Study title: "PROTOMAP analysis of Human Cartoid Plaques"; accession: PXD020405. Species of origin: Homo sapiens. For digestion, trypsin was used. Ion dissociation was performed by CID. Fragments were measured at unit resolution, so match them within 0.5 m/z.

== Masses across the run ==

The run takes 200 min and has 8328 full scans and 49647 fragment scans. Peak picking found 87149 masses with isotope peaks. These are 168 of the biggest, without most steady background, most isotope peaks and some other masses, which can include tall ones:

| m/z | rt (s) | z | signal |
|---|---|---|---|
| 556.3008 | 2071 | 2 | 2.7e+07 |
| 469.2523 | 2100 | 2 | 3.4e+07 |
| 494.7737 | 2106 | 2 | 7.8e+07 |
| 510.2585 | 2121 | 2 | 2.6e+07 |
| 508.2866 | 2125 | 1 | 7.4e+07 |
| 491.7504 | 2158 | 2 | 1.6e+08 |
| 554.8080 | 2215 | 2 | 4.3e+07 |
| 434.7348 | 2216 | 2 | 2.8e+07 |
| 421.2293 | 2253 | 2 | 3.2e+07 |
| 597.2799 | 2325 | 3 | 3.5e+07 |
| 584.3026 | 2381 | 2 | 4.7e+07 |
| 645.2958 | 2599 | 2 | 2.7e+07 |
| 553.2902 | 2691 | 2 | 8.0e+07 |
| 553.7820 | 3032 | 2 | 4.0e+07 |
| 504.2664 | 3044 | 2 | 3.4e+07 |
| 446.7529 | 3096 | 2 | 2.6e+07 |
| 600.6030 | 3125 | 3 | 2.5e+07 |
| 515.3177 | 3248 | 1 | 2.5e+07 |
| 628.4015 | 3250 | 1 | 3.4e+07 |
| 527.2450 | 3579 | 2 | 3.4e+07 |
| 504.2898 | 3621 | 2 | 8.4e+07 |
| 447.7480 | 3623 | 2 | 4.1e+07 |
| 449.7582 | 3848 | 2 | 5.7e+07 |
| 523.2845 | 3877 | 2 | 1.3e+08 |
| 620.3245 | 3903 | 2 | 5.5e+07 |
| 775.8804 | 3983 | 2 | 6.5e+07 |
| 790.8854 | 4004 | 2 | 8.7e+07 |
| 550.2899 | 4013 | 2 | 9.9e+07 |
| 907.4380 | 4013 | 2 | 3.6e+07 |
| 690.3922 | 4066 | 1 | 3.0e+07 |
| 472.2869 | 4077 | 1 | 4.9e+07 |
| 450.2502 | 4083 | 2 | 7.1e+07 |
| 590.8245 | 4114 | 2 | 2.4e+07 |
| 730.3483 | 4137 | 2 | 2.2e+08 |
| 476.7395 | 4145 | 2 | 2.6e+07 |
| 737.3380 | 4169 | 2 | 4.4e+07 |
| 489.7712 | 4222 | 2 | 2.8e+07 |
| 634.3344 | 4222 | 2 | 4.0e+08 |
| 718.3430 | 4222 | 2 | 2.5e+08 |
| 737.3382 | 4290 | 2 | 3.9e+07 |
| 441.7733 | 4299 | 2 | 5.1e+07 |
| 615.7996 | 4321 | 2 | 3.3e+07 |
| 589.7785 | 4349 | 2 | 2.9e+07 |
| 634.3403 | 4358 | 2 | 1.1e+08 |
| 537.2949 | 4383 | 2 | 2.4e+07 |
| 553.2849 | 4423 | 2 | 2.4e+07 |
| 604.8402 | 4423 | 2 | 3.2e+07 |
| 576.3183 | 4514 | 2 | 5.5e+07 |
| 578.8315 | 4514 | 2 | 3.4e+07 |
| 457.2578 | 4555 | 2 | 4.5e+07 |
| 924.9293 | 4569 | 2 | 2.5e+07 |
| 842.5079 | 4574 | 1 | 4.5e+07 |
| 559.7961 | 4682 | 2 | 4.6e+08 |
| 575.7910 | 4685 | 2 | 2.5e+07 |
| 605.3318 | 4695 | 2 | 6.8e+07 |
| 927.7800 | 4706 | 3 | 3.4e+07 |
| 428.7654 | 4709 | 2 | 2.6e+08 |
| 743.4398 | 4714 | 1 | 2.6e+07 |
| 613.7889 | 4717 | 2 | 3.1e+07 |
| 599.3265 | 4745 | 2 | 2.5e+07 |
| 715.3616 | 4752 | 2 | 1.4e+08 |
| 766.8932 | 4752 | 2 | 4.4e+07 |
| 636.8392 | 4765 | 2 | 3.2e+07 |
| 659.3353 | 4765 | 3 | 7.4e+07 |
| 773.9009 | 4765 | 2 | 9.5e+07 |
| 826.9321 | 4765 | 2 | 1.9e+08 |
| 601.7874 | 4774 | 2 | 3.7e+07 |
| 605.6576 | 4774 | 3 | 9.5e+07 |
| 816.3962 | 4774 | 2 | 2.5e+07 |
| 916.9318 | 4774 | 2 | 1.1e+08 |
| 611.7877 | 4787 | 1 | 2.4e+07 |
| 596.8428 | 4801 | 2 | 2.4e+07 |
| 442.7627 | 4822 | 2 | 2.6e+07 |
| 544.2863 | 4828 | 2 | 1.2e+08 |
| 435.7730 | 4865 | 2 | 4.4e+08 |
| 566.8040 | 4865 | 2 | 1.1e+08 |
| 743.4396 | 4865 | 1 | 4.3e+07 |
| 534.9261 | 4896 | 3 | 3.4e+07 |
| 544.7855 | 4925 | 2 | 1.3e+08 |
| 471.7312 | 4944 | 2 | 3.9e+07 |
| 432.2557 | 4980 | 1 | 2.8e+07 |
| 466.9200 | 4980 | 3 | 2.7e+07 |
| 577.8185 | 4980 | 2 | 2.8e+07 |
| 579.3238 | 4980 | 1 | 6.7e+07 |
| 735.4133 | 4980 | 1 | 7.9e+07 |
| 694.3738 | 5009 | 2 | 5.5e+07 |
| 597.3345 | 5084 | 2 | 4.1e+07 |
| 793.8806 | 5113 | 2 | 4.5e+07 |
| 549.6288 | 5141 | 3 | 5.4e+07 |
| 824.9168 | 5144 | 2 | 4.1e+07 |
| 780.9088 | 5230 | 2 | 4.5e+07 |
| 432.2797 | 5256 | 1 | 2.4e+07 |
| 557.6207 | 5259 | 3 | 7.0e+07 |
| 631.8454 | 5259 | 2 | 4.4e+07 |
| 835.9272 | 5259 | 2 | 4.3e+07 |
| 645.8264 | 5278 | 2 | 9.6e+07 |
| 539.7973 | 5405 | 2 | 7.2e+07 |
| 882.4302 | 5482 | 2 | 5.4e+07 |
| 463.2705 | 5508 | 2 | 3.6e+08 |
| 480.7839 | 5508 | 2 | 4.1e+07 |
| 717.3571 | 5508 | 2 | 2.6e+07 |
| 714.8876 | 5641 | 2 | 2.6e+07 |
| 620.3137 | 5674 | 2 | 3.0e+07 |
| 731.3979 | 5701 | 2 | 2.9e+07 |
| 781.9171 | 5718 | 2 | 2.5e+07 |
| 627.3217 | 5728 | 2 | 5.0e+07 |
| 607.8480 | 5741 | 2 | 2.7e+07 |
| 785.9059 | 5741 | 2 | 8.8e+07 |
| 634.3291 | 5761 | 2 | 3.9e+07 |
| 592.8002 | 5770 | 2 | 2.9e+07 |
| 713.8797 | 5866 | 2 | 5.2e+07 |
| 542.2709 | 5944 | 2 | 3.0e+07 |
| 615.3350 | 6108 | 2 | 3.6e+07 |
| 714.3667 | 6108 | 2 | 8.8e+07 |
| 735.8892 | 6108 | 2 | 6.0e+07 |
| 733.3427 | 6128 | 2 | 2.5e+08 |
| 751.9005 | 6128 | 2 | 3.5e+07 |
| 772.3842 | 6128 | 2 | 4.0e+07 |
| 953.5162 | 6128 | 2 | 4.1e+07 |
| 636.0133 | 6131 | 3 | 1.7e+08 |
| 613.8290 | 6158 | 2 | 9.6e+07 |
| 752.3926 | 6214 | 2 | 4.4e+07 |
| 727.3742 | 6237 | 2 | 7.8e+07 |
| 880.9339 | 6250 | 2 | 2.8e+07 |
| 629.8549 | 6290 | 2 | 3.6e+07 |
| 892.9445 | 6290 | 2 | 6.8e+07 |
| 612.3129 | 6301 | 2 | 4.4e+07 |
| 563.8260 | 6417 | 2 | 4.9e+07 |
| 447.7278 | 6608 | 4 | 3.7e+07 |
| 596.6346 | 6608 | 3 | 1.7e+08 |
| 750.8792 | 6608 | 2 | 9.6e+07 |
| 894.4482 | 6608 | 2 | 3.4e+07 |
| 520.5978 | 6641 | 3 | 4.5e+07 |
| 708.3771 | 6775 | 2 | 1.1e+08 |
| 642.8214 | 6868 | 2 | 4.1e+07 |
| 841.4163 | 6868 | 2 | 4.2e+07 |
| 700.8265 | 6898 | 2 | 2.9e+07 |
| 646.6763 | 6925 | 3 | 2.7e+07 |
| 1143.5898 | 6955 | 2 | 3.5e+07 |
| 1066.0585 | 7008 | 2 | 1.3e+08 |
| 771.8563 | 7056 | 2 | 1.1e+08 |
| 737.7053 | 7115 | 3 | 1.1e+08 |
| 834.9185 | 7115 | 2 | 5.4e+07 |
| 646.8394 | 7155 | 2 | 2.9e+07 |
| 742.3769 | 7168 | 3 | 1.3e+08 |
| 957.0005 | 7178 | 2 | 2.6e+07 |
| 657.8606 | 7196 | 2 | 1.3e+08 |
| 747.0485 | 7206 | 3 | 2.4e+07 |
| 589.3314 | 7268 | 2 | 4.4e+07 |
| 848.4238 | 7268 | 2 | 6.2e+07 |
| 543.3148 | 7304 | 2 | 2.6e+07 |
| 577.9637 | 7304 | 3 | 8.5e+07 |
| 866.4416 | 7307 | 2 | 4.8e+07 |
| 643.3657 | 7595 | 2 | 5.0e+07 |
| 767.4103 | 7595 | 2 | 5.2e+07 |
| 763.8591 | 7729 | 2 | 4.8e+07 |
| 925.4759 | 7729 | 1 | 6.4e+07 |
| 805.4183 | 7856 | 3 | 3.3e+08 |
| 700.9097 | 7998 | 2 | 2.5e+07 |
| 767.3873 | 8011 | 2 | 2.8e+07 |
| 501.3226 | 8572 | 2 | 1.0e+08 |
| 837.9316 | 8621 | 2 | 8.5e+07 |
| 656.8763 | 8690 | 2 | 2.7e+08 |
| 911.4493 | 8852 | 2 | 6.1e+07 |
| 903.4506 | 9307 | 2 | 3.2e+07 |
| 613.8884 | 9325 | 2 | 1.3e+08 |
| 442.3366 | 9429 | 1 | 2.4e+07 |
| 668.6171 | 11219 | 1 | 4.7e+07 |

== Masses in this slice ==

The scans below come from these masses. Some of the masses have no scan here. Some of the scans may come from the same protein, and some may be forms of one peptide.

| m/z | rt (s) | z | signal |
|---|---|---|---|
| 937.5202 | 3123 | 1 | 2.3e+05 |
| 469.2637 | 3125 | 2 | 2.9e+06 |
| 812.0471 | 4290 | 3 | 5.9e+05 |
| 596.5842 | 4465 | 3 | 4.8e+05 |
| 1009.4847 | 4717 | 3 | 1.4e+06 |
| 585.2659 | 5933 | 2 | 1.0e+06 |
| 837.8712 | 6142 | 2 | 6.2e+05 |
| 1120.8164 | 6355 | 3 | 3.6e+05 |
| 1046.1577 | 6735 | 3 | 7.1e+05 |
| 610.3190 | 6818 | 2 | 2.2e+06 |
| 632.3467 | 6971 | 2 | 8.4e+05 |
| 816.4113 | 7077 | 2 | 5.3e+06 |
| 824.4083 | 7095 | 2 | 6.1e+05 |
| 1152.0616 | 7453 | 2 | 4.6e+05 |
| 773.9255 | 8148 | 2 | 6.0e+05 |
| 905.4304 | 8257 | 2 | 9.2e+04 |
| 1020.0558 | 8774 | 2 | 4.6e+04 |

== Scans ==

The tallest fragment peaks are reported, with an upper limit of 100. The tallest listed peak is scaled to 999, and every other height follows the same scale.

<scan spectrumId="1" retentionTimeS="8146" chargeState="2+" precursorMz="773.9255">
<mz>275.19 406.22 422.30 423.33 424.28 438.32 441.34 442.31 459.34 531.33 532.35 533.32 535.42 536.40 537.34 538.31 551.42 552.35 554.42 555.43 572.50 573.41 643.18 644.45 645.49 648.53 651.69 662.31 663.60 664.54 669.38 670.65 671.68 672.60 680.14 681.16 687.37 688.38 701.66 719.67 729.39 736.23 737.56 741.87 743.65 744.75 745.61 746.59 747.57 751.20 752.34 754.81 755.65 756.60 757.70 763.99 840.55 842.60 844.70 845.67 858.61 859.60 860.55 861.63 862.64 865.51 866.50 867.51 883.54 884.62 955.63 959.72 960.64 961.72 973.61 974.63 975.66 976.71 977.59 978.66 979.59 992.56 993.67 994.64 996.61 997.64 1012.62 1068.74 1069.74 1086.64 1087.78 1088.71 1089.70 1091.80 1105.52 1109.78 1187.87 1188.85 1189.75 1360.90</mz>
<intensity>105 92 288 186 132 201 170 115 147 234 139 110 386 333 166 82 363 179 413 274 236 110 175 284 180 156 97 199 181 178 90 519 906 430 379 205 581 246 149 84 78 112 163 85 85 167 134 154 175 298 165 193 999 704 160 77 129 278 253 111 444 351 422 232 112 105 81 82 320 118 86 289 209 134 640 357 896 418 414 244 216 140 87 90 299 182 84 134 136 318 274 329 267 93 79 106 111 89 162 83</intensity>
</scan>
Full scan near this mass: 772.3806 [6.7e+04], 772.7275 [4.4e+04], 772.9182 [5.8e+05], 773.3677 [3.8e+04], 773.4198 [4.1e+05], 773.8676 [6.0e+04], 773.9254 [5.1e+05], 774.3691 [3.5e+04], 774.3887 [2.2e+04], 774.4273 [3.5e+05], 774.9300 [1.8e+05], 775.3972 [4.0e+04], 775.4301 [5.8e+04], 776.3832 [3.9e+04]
Match: unidentified

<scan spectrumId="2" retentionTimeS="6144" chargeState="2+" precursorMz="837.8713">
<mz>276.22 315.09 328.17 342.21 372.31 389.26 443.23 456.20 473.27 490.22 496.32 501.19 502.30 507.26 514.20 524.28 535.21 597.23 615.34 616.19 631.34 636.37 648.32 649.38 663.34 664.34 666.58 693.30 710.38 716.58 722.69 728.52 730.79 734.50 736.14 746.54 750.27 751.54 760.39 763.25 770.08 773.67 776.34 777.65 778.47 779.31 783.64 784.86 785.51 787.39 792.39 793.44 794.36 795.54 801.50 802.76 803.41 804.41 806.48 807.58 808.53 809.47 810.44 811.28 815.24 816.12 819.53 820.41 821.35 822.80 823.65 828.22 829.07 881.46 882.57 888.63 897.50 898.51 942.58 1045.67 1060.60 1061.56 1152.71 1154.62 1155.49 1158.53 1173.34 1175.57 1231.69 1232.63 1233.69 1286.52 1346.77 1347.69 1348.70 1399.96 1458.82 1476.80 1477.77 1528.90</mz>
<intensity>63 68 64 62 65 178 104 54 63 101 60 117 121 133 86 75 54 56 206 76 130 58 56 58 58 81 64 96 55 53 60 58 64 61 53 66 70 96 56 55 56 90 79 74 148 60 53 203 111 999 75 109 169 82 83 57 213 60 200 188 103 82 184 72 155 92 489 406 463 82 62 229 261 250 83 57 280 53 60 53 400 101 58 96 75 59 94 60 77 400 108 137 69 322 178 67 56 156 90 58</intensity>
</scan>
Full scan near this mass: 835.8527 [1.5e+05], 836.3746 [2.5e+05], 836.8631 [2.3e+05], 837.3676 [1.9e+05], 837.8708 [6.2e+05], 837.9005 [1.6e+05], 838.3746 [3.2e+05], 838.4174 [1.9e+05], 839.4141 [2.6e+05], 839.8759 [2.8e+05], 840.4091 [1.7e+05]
Match: unassigned

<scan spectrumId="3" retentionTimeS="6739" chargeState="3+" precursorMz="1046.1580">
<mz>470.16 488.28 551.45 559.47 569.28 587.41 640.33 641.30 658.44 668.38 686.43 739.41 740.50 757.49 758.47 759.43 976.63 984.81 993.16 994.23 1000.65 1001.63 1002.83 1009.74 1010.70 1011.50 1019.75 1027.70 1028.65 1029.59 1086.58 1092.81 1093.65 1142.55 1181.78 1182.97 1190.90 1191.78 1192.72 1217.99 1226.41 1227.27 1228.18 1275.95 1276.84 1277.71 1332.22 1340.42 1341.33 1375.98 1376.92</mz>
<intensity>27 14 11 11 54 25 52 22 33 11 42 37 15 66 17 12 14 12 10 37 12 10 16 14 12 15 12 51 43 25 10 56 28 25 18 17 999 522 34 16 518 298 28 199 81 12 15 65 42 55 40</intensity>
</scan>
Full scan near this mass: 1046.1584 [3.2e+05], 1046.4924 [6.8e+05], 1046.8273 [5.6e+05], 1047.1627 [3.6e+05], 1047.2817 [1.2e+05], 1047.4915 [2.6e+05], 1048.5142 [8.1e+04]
Match: VSAEAEVAPVSPEVTQEVVEE[Methyl]HC[Carbamidomethyl]ASPEDK
Match confidence: 15%
Also possible: VSAEAEVAPVSPEVTQE[Methyl]VVEEHC[Carbamidomethyl]ASPEDK (prob. 5%); VSAEAEVAPVSPEVTQEVVE[Methyl]EHC[Carbamidomethyl]ASPEDK (prob. 5%); another sequence or form (prob. 75%)
The peaks do not settle the modification site.
Peak annotations for the first candidate: 1092.81 = y19^2+; 1190.90 = y21^2+; 1226.41 = y22^2+; 1275.95 = y23^2+; 1340.42 = y24^2+; 1375.98 = y25^2+; 587.41 = b6; 686.43 = b7; 757.49 = b8; 470.16 = y4-18; 739.41 = b8-18; 740.50 = b8-18 isotope; 758.47 = b8 isotope

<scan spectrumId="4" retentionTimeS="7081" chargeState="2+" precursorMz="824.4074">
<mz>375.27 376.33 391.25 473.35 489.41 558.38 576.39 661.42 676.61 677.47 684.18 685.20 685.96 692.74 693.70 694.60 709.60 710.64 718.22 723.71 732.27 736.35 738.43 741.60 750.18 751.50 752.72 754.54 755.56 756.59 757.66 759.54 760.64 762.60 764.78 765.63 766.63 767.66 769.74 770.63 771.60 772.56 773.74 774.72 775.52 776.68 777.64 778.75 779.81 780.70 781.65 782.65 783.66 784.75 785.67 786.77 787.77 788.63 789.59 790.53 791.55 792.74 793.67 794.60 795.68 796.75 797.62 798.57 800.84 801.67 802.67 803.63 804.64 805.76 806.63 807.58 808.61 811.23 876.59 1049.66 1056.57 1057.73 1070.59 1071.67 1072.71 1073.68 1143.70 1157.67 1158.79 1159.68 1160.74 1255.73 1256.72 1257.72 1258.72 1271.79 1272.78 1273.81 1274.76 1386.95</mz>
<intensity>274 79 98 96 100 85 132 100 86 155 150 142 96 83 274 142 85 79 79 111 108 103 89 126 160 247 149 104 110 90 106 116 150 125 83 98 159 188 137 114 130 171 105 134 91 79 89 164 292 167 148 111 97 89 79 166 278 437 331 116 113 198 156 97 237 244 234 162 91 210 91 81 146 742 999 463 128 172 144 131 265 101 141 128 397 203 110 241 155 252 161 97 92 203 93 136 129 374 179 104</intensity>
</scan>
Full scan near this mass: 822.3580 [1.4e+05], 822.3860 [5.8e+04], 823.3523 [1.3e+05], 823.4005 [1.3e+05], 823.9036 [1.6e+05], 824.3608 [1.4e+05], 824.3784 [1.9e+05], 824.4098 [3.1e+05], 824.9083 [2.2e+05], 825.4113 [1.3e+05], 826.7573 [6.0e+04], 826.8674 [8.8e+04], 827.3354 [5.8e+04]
Match: NFINSPVAQADW[Oxidation]AAK
Match confidence: 70%
Also possible: another sequence or form (prob. 30%)
Peak annotations: 677.47 = y6; 805.76 = y7; 876.59 = y8; 1072.71 = y10; 1159.68 = y11; 1273.81 = y12; 1386.95 = y13; 767.66 = y14^2+; 375.27 = b3; 489.41 = b4; 576.39 = b5; 772.56 = b7; 1157.67 = b11; 473.35 = y4-18; 558.38 = b5-18; 754.54 = b7-18; 755.56 = b7-17; 376.33 = b3 isotope; 773.74 = b7 isotope; 1073.68 = y10 isotope; 1158.79 = b11 isotope; 1160.74 = y11 isotope; 1274.76 = y12 isotope

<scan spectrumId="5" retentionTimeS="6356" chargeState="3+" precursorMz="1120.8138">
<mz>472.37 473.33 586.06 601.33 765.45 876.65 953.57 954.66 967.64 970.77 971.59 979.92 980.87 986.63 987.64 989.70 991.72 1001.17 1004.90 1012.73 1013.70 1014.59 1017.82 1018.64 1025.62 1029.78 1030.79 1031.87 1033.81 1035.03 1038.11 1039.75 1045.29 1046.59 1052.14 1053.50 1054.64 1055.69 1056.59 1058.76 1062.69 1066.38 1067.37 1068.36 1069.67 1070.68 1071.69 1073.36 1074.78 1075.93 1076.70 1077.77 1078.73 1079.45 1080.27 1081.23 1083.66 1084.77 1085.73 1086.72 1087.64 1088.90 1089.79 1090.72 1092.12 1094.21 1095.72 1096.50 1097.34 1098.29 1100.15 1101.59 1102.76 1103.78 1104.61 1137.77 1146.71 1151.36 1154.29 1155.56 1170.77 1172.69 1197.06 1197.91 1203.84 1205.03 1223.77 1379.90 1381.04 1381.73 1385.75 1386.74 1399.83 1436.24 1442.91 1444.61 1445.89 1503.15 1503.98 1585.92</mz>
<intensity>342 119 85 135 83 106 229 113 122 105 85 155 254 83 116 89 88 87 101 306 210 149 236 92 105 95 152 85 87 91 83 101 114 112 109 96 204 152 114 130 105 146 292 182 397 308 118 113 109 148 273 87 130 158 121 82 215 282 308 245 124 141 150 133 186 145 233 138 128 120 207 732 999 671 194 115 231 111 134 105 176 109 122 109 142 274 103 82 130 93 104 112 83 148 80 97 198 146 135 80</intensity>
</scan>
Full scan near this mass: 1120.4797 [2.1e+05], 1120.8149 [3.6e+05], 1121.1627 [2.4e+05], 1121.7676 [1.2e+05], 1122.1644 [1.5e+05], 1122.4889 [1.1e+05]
Match: no reliable match

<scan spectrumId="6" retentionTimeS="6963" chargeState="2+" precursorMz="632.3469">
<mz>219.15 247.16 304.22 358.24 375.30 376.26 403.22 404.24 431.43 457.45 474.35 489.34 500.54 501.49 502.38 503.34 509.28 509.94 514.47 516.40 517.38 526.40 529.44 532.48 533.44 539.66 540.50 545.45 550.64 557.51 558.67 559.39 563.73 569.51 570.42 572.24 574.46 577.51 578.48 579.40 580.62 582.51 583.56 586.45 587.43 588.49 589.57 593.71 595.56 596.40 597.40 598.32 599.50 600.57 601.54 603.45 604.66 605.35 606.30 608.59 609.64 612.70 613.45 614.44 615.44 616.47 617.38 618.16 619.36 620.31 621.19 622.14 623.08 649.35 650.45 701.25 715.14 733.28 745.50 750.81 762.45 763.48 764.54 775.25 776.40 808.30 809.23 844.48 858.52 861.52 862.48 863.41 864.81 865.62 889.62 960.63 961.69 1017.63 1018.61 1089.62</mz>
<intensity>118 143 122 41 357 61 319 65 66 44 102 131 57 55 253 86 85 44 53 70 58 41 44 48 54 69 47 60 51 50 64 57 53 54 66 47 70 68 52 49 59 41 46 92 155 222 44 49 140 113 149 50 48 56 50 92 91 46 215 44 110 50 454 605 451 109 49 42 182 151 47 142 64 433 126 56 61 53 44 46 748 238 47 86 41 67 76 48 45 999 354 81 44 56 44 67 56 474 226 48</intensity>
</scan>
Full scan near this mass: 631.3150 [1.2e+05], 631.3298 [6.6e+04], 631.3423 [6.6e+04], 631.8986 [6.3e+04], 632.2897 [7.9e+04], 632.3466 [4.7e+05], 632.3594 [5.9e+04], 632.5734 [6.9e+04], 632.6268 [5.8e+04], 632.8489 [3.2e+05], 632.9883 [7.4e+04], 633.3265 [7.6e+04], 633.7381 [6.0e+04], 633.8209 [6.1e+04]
Match: FVGVVLC[Carbamidomethyl]NSLR
Match confidence: 99%
Peak annotations: 375.30 = y3; 489.34 = y4; 649.35 = y5; 762.45 = y6; 861.52 = y7; 960.63 = y8; 1017.63 = y9; 509.28 = y9^2+; 247.16 = b2; 304.22 = b3; 403.22 = b4; 502.38 = b5; 889.62 = b8; 1089.62 = b10; 358.24 = y3-17; 844.48 = y7-17; 597.40 = b6-18; 219.15 = a2; 474.35 = a5; 587.43 = a6; 376.26 = y3 isotope; 404.24 = b4 isotope; 503.34 = b5 isotope; 598.32 = b6-18 isotope; 650.45 = y5 isotope; 763.48 = y6 isotope; 862.48 = y7 isotope; 1018.61 = y9 isotope

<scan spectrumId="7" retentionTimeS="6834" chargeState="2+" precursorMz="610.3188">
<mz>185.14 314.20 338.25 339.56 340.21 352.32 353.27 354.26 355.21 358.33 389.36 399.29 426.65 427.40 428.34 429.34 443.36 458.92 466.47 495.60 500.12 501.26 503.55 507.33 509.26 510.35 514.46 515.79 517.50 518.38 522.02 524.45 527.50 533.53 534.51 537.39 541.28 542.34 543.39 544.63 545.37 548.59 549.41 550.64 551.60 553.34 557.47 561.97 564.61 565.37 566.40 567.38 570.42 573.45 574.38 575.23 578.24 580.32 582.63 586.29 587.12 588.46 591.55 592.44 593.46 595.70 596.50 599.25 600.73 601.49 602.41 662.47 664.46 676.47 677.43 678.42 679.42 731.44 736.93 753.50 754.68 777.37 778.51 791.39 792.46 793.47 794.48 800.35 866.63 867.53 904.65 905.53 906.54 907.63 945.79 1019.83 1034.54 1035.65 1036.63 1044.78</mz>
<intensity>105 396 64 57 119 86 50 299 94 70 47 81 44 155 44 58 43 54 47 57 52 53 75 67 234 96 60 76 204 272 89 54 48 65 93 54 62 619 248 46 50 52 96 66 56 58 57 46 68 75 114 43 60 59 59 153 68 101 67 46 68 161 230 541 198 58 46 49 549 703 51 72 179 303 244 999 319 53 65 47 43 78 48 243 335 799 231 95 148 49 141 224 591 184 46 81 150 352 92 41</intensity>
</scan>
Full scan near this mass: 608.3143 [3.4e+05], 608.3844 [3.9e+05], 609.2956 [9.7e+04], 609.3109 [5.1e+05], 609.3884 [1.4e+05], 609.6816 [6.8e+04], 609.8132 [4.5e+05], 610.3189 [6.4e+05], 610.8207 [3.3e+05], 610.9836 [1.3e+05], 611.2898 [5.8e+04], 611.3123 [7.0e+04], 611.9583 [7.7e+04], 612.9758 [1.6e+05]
Match: unidentified

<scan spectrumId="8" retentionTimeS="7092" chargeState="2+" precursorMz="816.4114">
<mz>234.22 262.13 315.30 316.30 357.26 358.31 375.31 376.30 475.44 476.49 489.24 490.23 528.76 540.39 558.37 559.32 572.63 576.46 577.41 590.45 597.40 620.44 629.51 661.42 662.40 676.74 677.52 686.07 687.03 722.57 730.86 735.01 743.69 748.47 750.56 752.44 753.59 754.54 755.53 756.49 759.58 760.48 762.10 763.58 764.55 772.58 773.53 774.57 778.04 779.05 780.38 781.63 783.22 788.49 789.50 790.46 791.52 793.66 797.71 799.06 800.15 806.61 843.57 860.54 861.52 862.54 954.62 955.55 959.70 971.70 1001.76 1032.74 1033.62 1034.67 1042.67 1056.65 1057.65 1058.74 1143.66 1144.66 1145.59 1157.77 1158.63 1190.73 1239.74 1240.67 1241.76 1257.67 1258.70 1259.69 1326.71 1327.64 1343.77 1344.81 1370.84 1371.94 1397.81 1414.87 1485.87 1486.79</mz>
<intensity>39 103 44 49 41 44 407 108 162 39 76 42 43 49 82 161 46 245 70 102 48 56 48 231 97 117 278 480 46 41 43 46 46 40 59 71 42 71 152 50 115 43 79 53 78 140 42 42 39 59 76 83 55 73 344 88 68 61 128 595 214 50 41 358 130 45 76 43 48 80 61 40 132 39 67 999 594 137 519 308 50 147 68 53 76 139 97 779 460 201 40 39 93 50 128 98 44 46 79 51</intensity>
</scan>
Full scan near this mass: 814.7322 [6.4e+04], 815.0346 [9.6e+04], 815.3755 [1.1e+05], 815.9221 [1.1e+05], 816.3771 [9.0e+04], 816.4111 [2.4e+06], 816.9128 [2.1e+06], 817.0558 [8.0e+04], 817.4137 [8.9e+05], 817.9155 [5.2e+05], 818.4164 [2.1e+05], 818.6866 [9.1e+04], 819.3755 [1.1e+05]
Match: NFINSPVAQADWAAK
Match confidence: 99%
Peak annotations: 475.44 = y4; 590.45 = y5; 661.42 = y6; 789.50 = y7; 860.54 = y8; 959.70 = y9; 1056.65 = y10; 1143.66 = y11; 1257.67 = y12; 629.51 = y12^2+; 1370.84 = y13; 686.07 = y13^2+; 759.58 = y14^2+; 262.13 = b2; 375.31 = b3; 576.46 = b5; 772.58 = b7; 843.57 = b8; 971.70 = b9; 1042.67 = b10; 1157.77 = b11; 1343.77 = b12; 1414.87 = b13; 1485.87 = b14; 1239.74 = y12-18; 1240.67 = y12-17; 357.26 = b3-18; 358.31 = b3-17; 558.37 = b5-18; 559.32 = b5-17; 754.54 = b7-18; 755.53 = b7-17; 954.62 = b9-17; 1326.71 = b12-17; 1397.81 = b13-17; 234.22 = a2; 376.30 = b3 isotope; 476.49 = y4 isotope; 577.41 = b5 isotope; 662.40 = y6 isotope; 756.49 = b7-17 isotope; 773.53 = b7 isotope; 790.46 = y7 isotope; 861.52 = y8 isotope; 955.55 = b9-17 isotope; 1057.65 = y10 isotope; 1144.66 = y11 isotope; 1158.63 = b11 isotope; 1241.76 = y12-17 isotope; 1258.70 = y12 isotope; 1327.64 = b12-17 isotope; 1344.81 = b12 isotope; 1371.94 = y13 isotope; 1486.79 = b14 isotope

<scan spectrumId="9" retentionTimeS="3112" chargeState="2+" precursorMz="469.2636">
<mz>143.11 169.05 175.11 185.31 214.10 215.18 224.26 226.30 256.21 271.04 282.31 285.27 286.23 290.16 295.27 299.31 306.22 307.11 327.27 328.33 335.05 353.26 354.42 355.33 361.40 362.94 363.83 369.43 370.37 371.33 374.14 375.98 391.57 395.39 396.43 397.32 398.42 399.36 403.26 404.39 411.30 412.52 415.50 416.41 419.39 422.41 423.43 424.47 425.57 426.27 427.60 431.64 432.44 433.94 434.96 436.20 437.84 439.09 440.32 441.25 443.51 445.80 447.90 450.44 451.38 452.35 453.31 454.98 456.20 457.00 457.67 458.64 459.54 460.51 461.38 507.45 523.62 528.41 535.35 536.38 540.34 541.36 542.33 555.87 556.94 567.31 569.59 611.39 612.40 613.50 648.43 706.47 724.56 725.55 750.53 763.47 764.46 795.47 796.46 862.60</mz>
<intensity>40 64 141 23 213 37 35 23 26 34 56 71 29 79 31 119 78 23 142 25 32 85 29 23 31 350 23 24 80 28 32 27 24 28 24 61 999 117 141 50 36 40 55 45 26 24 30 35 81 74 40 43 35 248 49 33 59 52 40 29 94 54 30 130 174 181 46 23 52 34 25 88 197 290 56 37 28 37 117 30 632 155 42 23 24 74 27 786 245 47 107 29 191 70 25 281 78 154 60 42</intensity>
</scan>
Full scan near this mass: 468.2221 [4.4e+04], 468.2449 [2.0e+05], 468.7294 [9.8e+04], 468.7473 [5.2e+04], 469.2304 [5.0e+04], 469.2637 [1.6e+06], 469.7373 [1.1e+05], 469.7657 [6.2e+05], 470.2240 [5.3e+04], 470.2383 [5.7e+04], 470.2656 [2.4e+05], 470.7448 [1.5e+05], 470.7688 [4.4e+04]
Match: AAALAHLDR
Match confidence: 99%
Peak annotations: 175.11 = y1; 290.16 = y2; 403.26 = y3; 540.34 = y4; 611.39 = y5; 724.56 = y6; 362.94 = y6^2+; 795.47 = y7; 433.94 = y8^2+; 143.11 = b2; 214.10 = b3; 327.27 = b4; 535.35 = b6; 648.43 = b7; 763.47 = b8; 706.47 = y6-18; 398.42 = y7^2+ or b5; 460.51 = p-18^2+; 404.39 = y3 isotope; 536.38 = b6 isotope; 541.36 = y4 isotope; 612.40 = y5 isotope; 725.55 = y6 isotope; 764.46 = b8 isotope; 796.46 = y7 isotope

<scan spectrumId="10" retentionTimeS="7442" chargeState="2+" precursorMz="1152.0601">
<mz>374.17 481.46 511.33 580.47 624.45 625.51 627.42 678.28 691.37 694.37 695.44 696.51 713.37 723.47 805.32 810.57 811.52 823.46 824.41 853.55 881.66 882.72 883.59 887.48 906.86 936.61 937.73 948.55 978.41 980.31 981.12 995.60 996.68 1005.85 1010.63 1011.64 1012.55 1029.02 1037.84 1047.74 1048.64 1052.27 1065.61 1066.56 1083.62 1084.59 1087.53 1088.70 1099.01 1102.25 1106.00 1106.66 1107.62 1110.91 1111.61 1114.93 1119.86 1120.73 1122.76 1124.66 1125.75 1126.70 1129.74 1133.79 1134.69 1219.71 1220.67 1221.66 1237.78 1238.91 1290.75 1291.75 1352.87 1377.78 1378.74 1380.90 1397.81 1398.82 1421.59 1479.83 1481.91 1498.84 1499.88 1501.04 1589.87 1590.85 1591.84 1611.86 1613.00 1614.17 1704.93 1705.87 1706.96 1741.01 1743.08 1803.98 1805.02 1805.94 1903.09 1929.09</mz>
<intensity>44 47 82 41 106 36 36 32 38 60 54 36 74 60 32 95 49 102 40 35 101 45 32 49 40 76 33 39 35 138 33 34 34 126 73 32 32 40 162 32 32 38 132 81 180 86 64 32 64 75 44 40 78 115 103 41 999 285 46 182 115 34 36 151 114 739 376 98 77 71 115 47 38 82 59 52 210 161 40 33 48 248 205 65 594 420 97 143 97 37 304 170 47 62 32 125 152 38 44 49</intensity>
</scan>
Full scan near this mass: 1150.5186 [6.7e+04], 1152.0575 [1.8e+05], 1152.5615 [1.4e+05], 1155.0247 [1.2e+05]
Match: AQLSVVDPDSAPGEIEYEVQR as its M+1 isotope
Match confidence: 90%
Peak annotations: 694.37 = y5; 823.46 = y6; 936.61 = y7; 1065.61 = y8; 1122.76 = y9; 1219.71 = y10; 1290.75 = y11; 1377.78 = y12; 1589.87 = y14; 1704.93 = y15; 1803.98 = y16; 1903.09 = y17; 1052.27 = y19^2+; 713.37 = b7; 810.57 = b8; 1012.55 = b10; 1083.62 = b11; 1237.78 = b13; 1479.83 = b15; 481.46 = b5-18; 580.47 = b6-18; 811.52 = b8 isotope; 824.41 = y6 isotope; 937.73 = y7 isotope; 1084.59 = b11 isotope; 1220.67 = y10 isotope; 1238.91 = b13 isotope; 1291.75 = y11 isotope; 1378.74 = y12 isotope; 1590.85 = y14 isotope; 1705.87 = y15 isotope; 1805.02 = y16 isotope

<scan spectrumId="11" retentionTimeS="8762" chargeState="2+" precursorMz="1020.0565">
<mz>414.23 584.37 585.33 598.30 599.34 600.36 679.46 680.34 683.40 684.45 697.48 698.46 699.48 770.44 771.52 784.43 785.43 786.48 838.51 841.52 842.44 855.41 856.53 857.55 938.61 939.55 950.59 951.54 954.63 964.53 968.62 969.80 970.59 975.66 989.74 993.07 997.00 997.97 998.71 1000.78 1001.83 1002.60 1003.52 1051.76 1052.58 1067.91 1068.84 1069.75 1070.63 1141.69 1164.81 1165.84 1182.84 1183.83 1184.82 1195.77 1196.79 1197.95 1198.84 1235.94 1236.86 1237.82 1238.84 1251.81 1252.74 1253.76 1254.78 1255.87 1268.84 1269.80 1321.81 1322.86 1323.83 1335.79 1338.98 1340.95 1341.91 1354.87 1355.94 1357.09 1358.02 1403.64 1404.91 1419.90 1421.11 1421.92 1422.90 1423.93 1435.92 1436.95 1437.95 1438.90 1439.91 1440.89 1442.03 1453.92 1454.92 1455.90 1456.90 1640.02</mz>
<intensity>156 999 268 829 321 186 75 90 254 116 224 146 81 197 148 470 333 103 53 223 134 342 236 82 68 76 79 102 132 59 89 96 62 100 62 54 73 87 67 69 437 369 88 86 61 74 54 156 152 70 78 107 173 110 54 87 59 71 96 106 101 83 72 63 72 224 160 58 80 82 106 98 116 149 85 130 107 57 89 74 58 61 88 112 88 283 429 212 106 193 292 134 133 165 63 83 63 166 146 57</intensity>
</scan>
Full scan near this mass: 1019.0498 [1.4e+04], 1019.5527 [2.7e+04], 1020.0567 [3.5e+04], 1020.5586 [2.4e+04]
Match: ITVAALDASNLLASVP[Oxidation]SPQR
Match confidence: 15%
Also possible: ITVAALDASNLLASVPSP[Oxidation]QR (prob. 10%); another sequence or form (prob. 75%)
The peaks do not settle the modification site.
Peak annotations for the first candidate: 1355.94 = y13; 1069.75 = b11; 1182.84 = b12; 1253.76 = b13; 1340.95 = b14; 1640.02 = b17; 938.61 = b10-18; 939.55 = b10-17; 1051.76 = b11-18; 1164.81 = b12-18; 1323.83 = b14-17; 1421.92 = b15-18; 1422.90 = b15-17; 1183.83 = b12 isotope; 1254.78 = b13 isotope; 1341.91 = b14 isotope; 1357.09 = y13 isotope; 1423.93 = b15-17 isotope

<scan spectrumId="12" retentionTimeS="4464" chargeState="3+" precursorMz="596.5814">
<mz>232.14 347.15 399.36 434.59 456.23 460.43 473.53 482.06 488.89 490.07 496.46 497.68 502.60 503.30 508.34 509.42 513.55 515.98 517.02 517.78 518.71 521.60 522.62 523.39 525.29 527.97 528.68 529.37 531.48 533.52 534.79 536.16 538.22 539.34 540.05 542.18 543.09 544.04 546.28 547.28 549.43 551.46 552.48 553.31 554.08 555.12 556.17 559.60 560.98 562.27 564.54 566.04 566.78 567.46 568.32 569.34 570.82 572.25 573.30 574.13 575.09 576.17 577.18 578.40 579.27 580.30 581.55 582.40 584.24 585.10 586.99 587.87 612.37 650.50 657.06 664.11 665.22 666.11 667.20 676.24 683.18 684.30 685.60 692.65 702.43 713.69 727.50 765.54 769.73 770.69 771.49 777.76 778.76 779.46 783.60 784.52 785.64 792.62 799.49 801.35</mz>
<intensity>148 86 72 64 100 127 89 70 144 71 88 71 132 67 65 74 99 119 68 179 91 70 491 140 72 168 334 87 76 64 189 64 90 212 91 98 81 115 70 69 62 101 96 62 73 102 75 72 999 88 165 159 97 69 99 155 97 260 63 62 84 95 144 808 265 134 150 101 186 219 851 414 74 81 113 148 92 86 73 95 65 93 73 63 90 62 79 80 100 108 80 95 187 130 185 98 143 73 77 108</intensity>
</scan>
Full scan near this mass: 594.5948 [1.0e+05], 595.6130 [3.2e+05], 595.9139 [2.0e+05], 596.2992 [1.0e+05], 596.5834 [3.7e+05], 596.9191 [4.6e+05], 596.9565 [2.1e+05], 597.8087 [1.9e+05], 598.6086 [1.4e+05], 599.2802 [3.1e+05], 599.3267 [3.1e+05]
Match: GEDH[Oxidation]C[Carbamidomethyl]QFVDSHLDGR
Match confidence: 30%
Also possible: another sequence or form (prob. 70%)
Peak annotations: 232.14 = y2; 347.15 = y3; 460.43 = y4; 684.30 = y6; 799.49 = y7; 801.35 = y13^2+; 778.76 = b13^2+; 578.40 = y10-18^2+

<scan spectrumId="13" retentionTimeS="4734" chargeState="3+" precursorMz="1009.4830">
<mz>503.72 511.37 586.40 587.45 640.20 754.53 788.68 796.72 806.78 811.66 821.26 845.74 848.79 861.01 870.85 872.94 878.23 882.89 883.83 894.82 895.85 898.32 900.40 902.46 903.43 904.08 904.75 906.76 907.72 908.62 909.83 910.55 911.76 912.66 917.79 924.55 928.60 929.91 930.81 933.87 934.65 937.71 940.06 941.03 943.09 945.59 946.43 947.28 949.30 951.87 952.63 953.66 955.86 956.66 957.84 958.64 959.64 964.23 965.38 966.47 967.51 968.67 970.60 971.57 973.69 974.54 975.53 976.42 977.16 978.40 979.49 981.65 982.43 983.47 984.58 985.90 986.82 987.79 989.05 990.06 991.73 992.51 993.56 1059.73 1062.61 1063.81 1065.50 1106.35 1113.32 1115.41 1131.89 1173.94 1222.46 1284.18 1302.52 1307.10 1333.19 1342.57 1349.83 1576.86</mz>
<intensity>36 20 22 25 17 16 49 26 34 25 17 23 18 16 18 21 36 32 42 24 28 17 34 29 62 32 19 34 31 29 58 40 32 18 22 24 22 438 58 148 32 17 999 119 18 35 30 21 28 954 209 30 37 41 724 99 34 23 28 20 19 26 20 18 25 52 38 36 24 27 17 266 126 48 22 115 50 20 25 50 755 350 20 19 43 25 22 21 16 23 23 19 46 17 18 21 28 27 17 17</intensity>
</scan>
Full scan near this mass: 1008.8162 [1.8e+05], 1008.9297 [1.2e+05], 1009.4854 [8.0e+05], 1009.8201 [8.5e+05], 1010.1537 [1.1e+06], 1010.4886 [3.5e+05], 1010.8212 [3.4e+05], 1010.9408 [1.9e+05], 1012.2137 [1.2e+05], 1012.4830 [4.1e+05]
Match: AVVSQRLTESPC[Propionamide]ALVASQYGWSGNM[Oxidation]ER
Match confidence: 15%
Also possible: AVVSQRLTESPC[Propionamide]ALVASQYGW[Oxidation]SGNMER (prob. 10%); another sequence or form (prob. 75%)
The peaks do not settle the modification site.
Peak annotations for the first candidate: 1115.41 = y9; 929.91 = y16^2+; 978.40 = y17^2+; 985.90 = y26^3+; 1342.57 = b12

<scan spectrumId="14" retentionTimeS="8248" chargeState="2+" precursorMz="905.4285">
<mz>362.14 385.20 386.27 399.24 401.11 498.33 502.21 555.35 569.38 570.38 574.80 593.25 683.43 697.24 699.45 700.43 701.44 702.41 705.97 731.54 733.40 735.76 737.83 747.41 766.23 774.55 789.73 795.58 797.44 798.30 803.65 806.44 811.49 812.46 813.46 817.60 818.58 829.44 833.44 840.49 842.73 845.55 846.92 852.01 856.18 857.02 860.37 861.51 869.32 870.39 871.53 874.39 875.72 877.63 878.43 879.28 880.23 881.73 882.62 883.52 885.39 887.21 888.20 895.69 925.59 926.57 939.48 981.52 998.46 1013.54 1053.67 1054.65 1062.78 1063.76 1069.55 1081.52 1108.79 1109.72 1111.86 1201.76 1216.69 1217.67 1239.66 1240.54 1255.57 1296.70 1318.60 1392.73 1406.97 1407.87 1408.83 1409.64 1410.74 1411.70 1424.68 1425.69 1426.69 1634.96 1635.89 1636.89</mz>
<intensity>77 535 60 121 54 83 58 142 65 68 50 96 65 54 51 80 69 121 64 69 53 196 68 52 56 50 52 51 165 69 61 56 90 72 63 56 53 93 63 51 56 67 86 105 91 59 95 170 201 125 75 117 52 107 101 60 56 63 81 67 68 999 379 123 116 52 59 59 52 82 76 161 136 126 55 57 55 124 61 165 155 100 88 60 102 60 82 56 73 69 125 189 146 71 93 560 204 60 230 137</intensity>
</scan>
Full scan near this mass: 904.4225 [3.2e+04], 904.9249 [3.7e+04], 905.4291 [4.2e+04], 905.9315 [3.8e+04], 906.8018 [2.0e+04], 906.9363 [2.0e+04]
Match: no confident match

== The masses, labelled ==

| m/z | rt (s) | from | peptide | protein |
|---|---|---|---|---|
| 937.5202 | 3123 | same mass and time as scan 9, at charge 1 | AAALAHLDR | AOC3 (or a close relative) |
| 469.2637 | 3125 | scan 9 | AAALAHLDR | AOC3 (or a close relative) |
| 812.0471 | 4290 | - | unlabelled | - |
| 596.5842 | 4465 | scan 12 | GEDH[Oxidation]C[Carbamidomethyl]QFVDSHLDGR (only a guess) | FNDC1, if the peptide is right |
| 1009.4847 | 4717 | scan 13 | AVVSQRLTESPC[Propionamide]ALVASQYGWSGNM[Oxidation]ER (only a guess) | HSP90B1, if the peptide is right |
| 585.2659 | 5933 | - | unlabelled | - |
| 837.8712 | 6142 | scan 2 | unlabelled | - |
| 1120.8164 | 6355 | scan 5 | unlabelled | - |
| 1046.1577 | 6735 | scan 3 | VSAEAEVAPVSPEVTQEVVEE[Methyl]HC[Carbamidomethyl]ASPEDK (only a guess) | MAP1B, if the peptide is right |
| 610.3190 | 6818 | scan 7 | unlabelled | - |
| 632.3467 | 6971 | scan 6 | FVGVVLC[Carbamidomethyl]NSLR | FNDC1 |
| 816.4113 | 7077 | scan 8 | NFINSPVAQADWAAK | MYH11 |
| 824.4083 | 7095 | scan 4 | NFINSPVAQADW[Oxidation]AAK (uncertain) | MYH11, if the peptide is right |
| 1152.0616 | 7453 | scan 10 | AQLSVVDPDSAPGEIEYEVQR as its M+1 isotope | CSPG4 |
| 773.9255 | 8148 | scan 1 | unlabelled | - |
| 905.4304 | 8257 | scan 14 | unlabelled | - |
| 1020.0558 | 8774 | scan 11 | ITVAALDASNLLASVP[Oxidation]SPQR (only a guess) | CSPG4, if the peptide is right |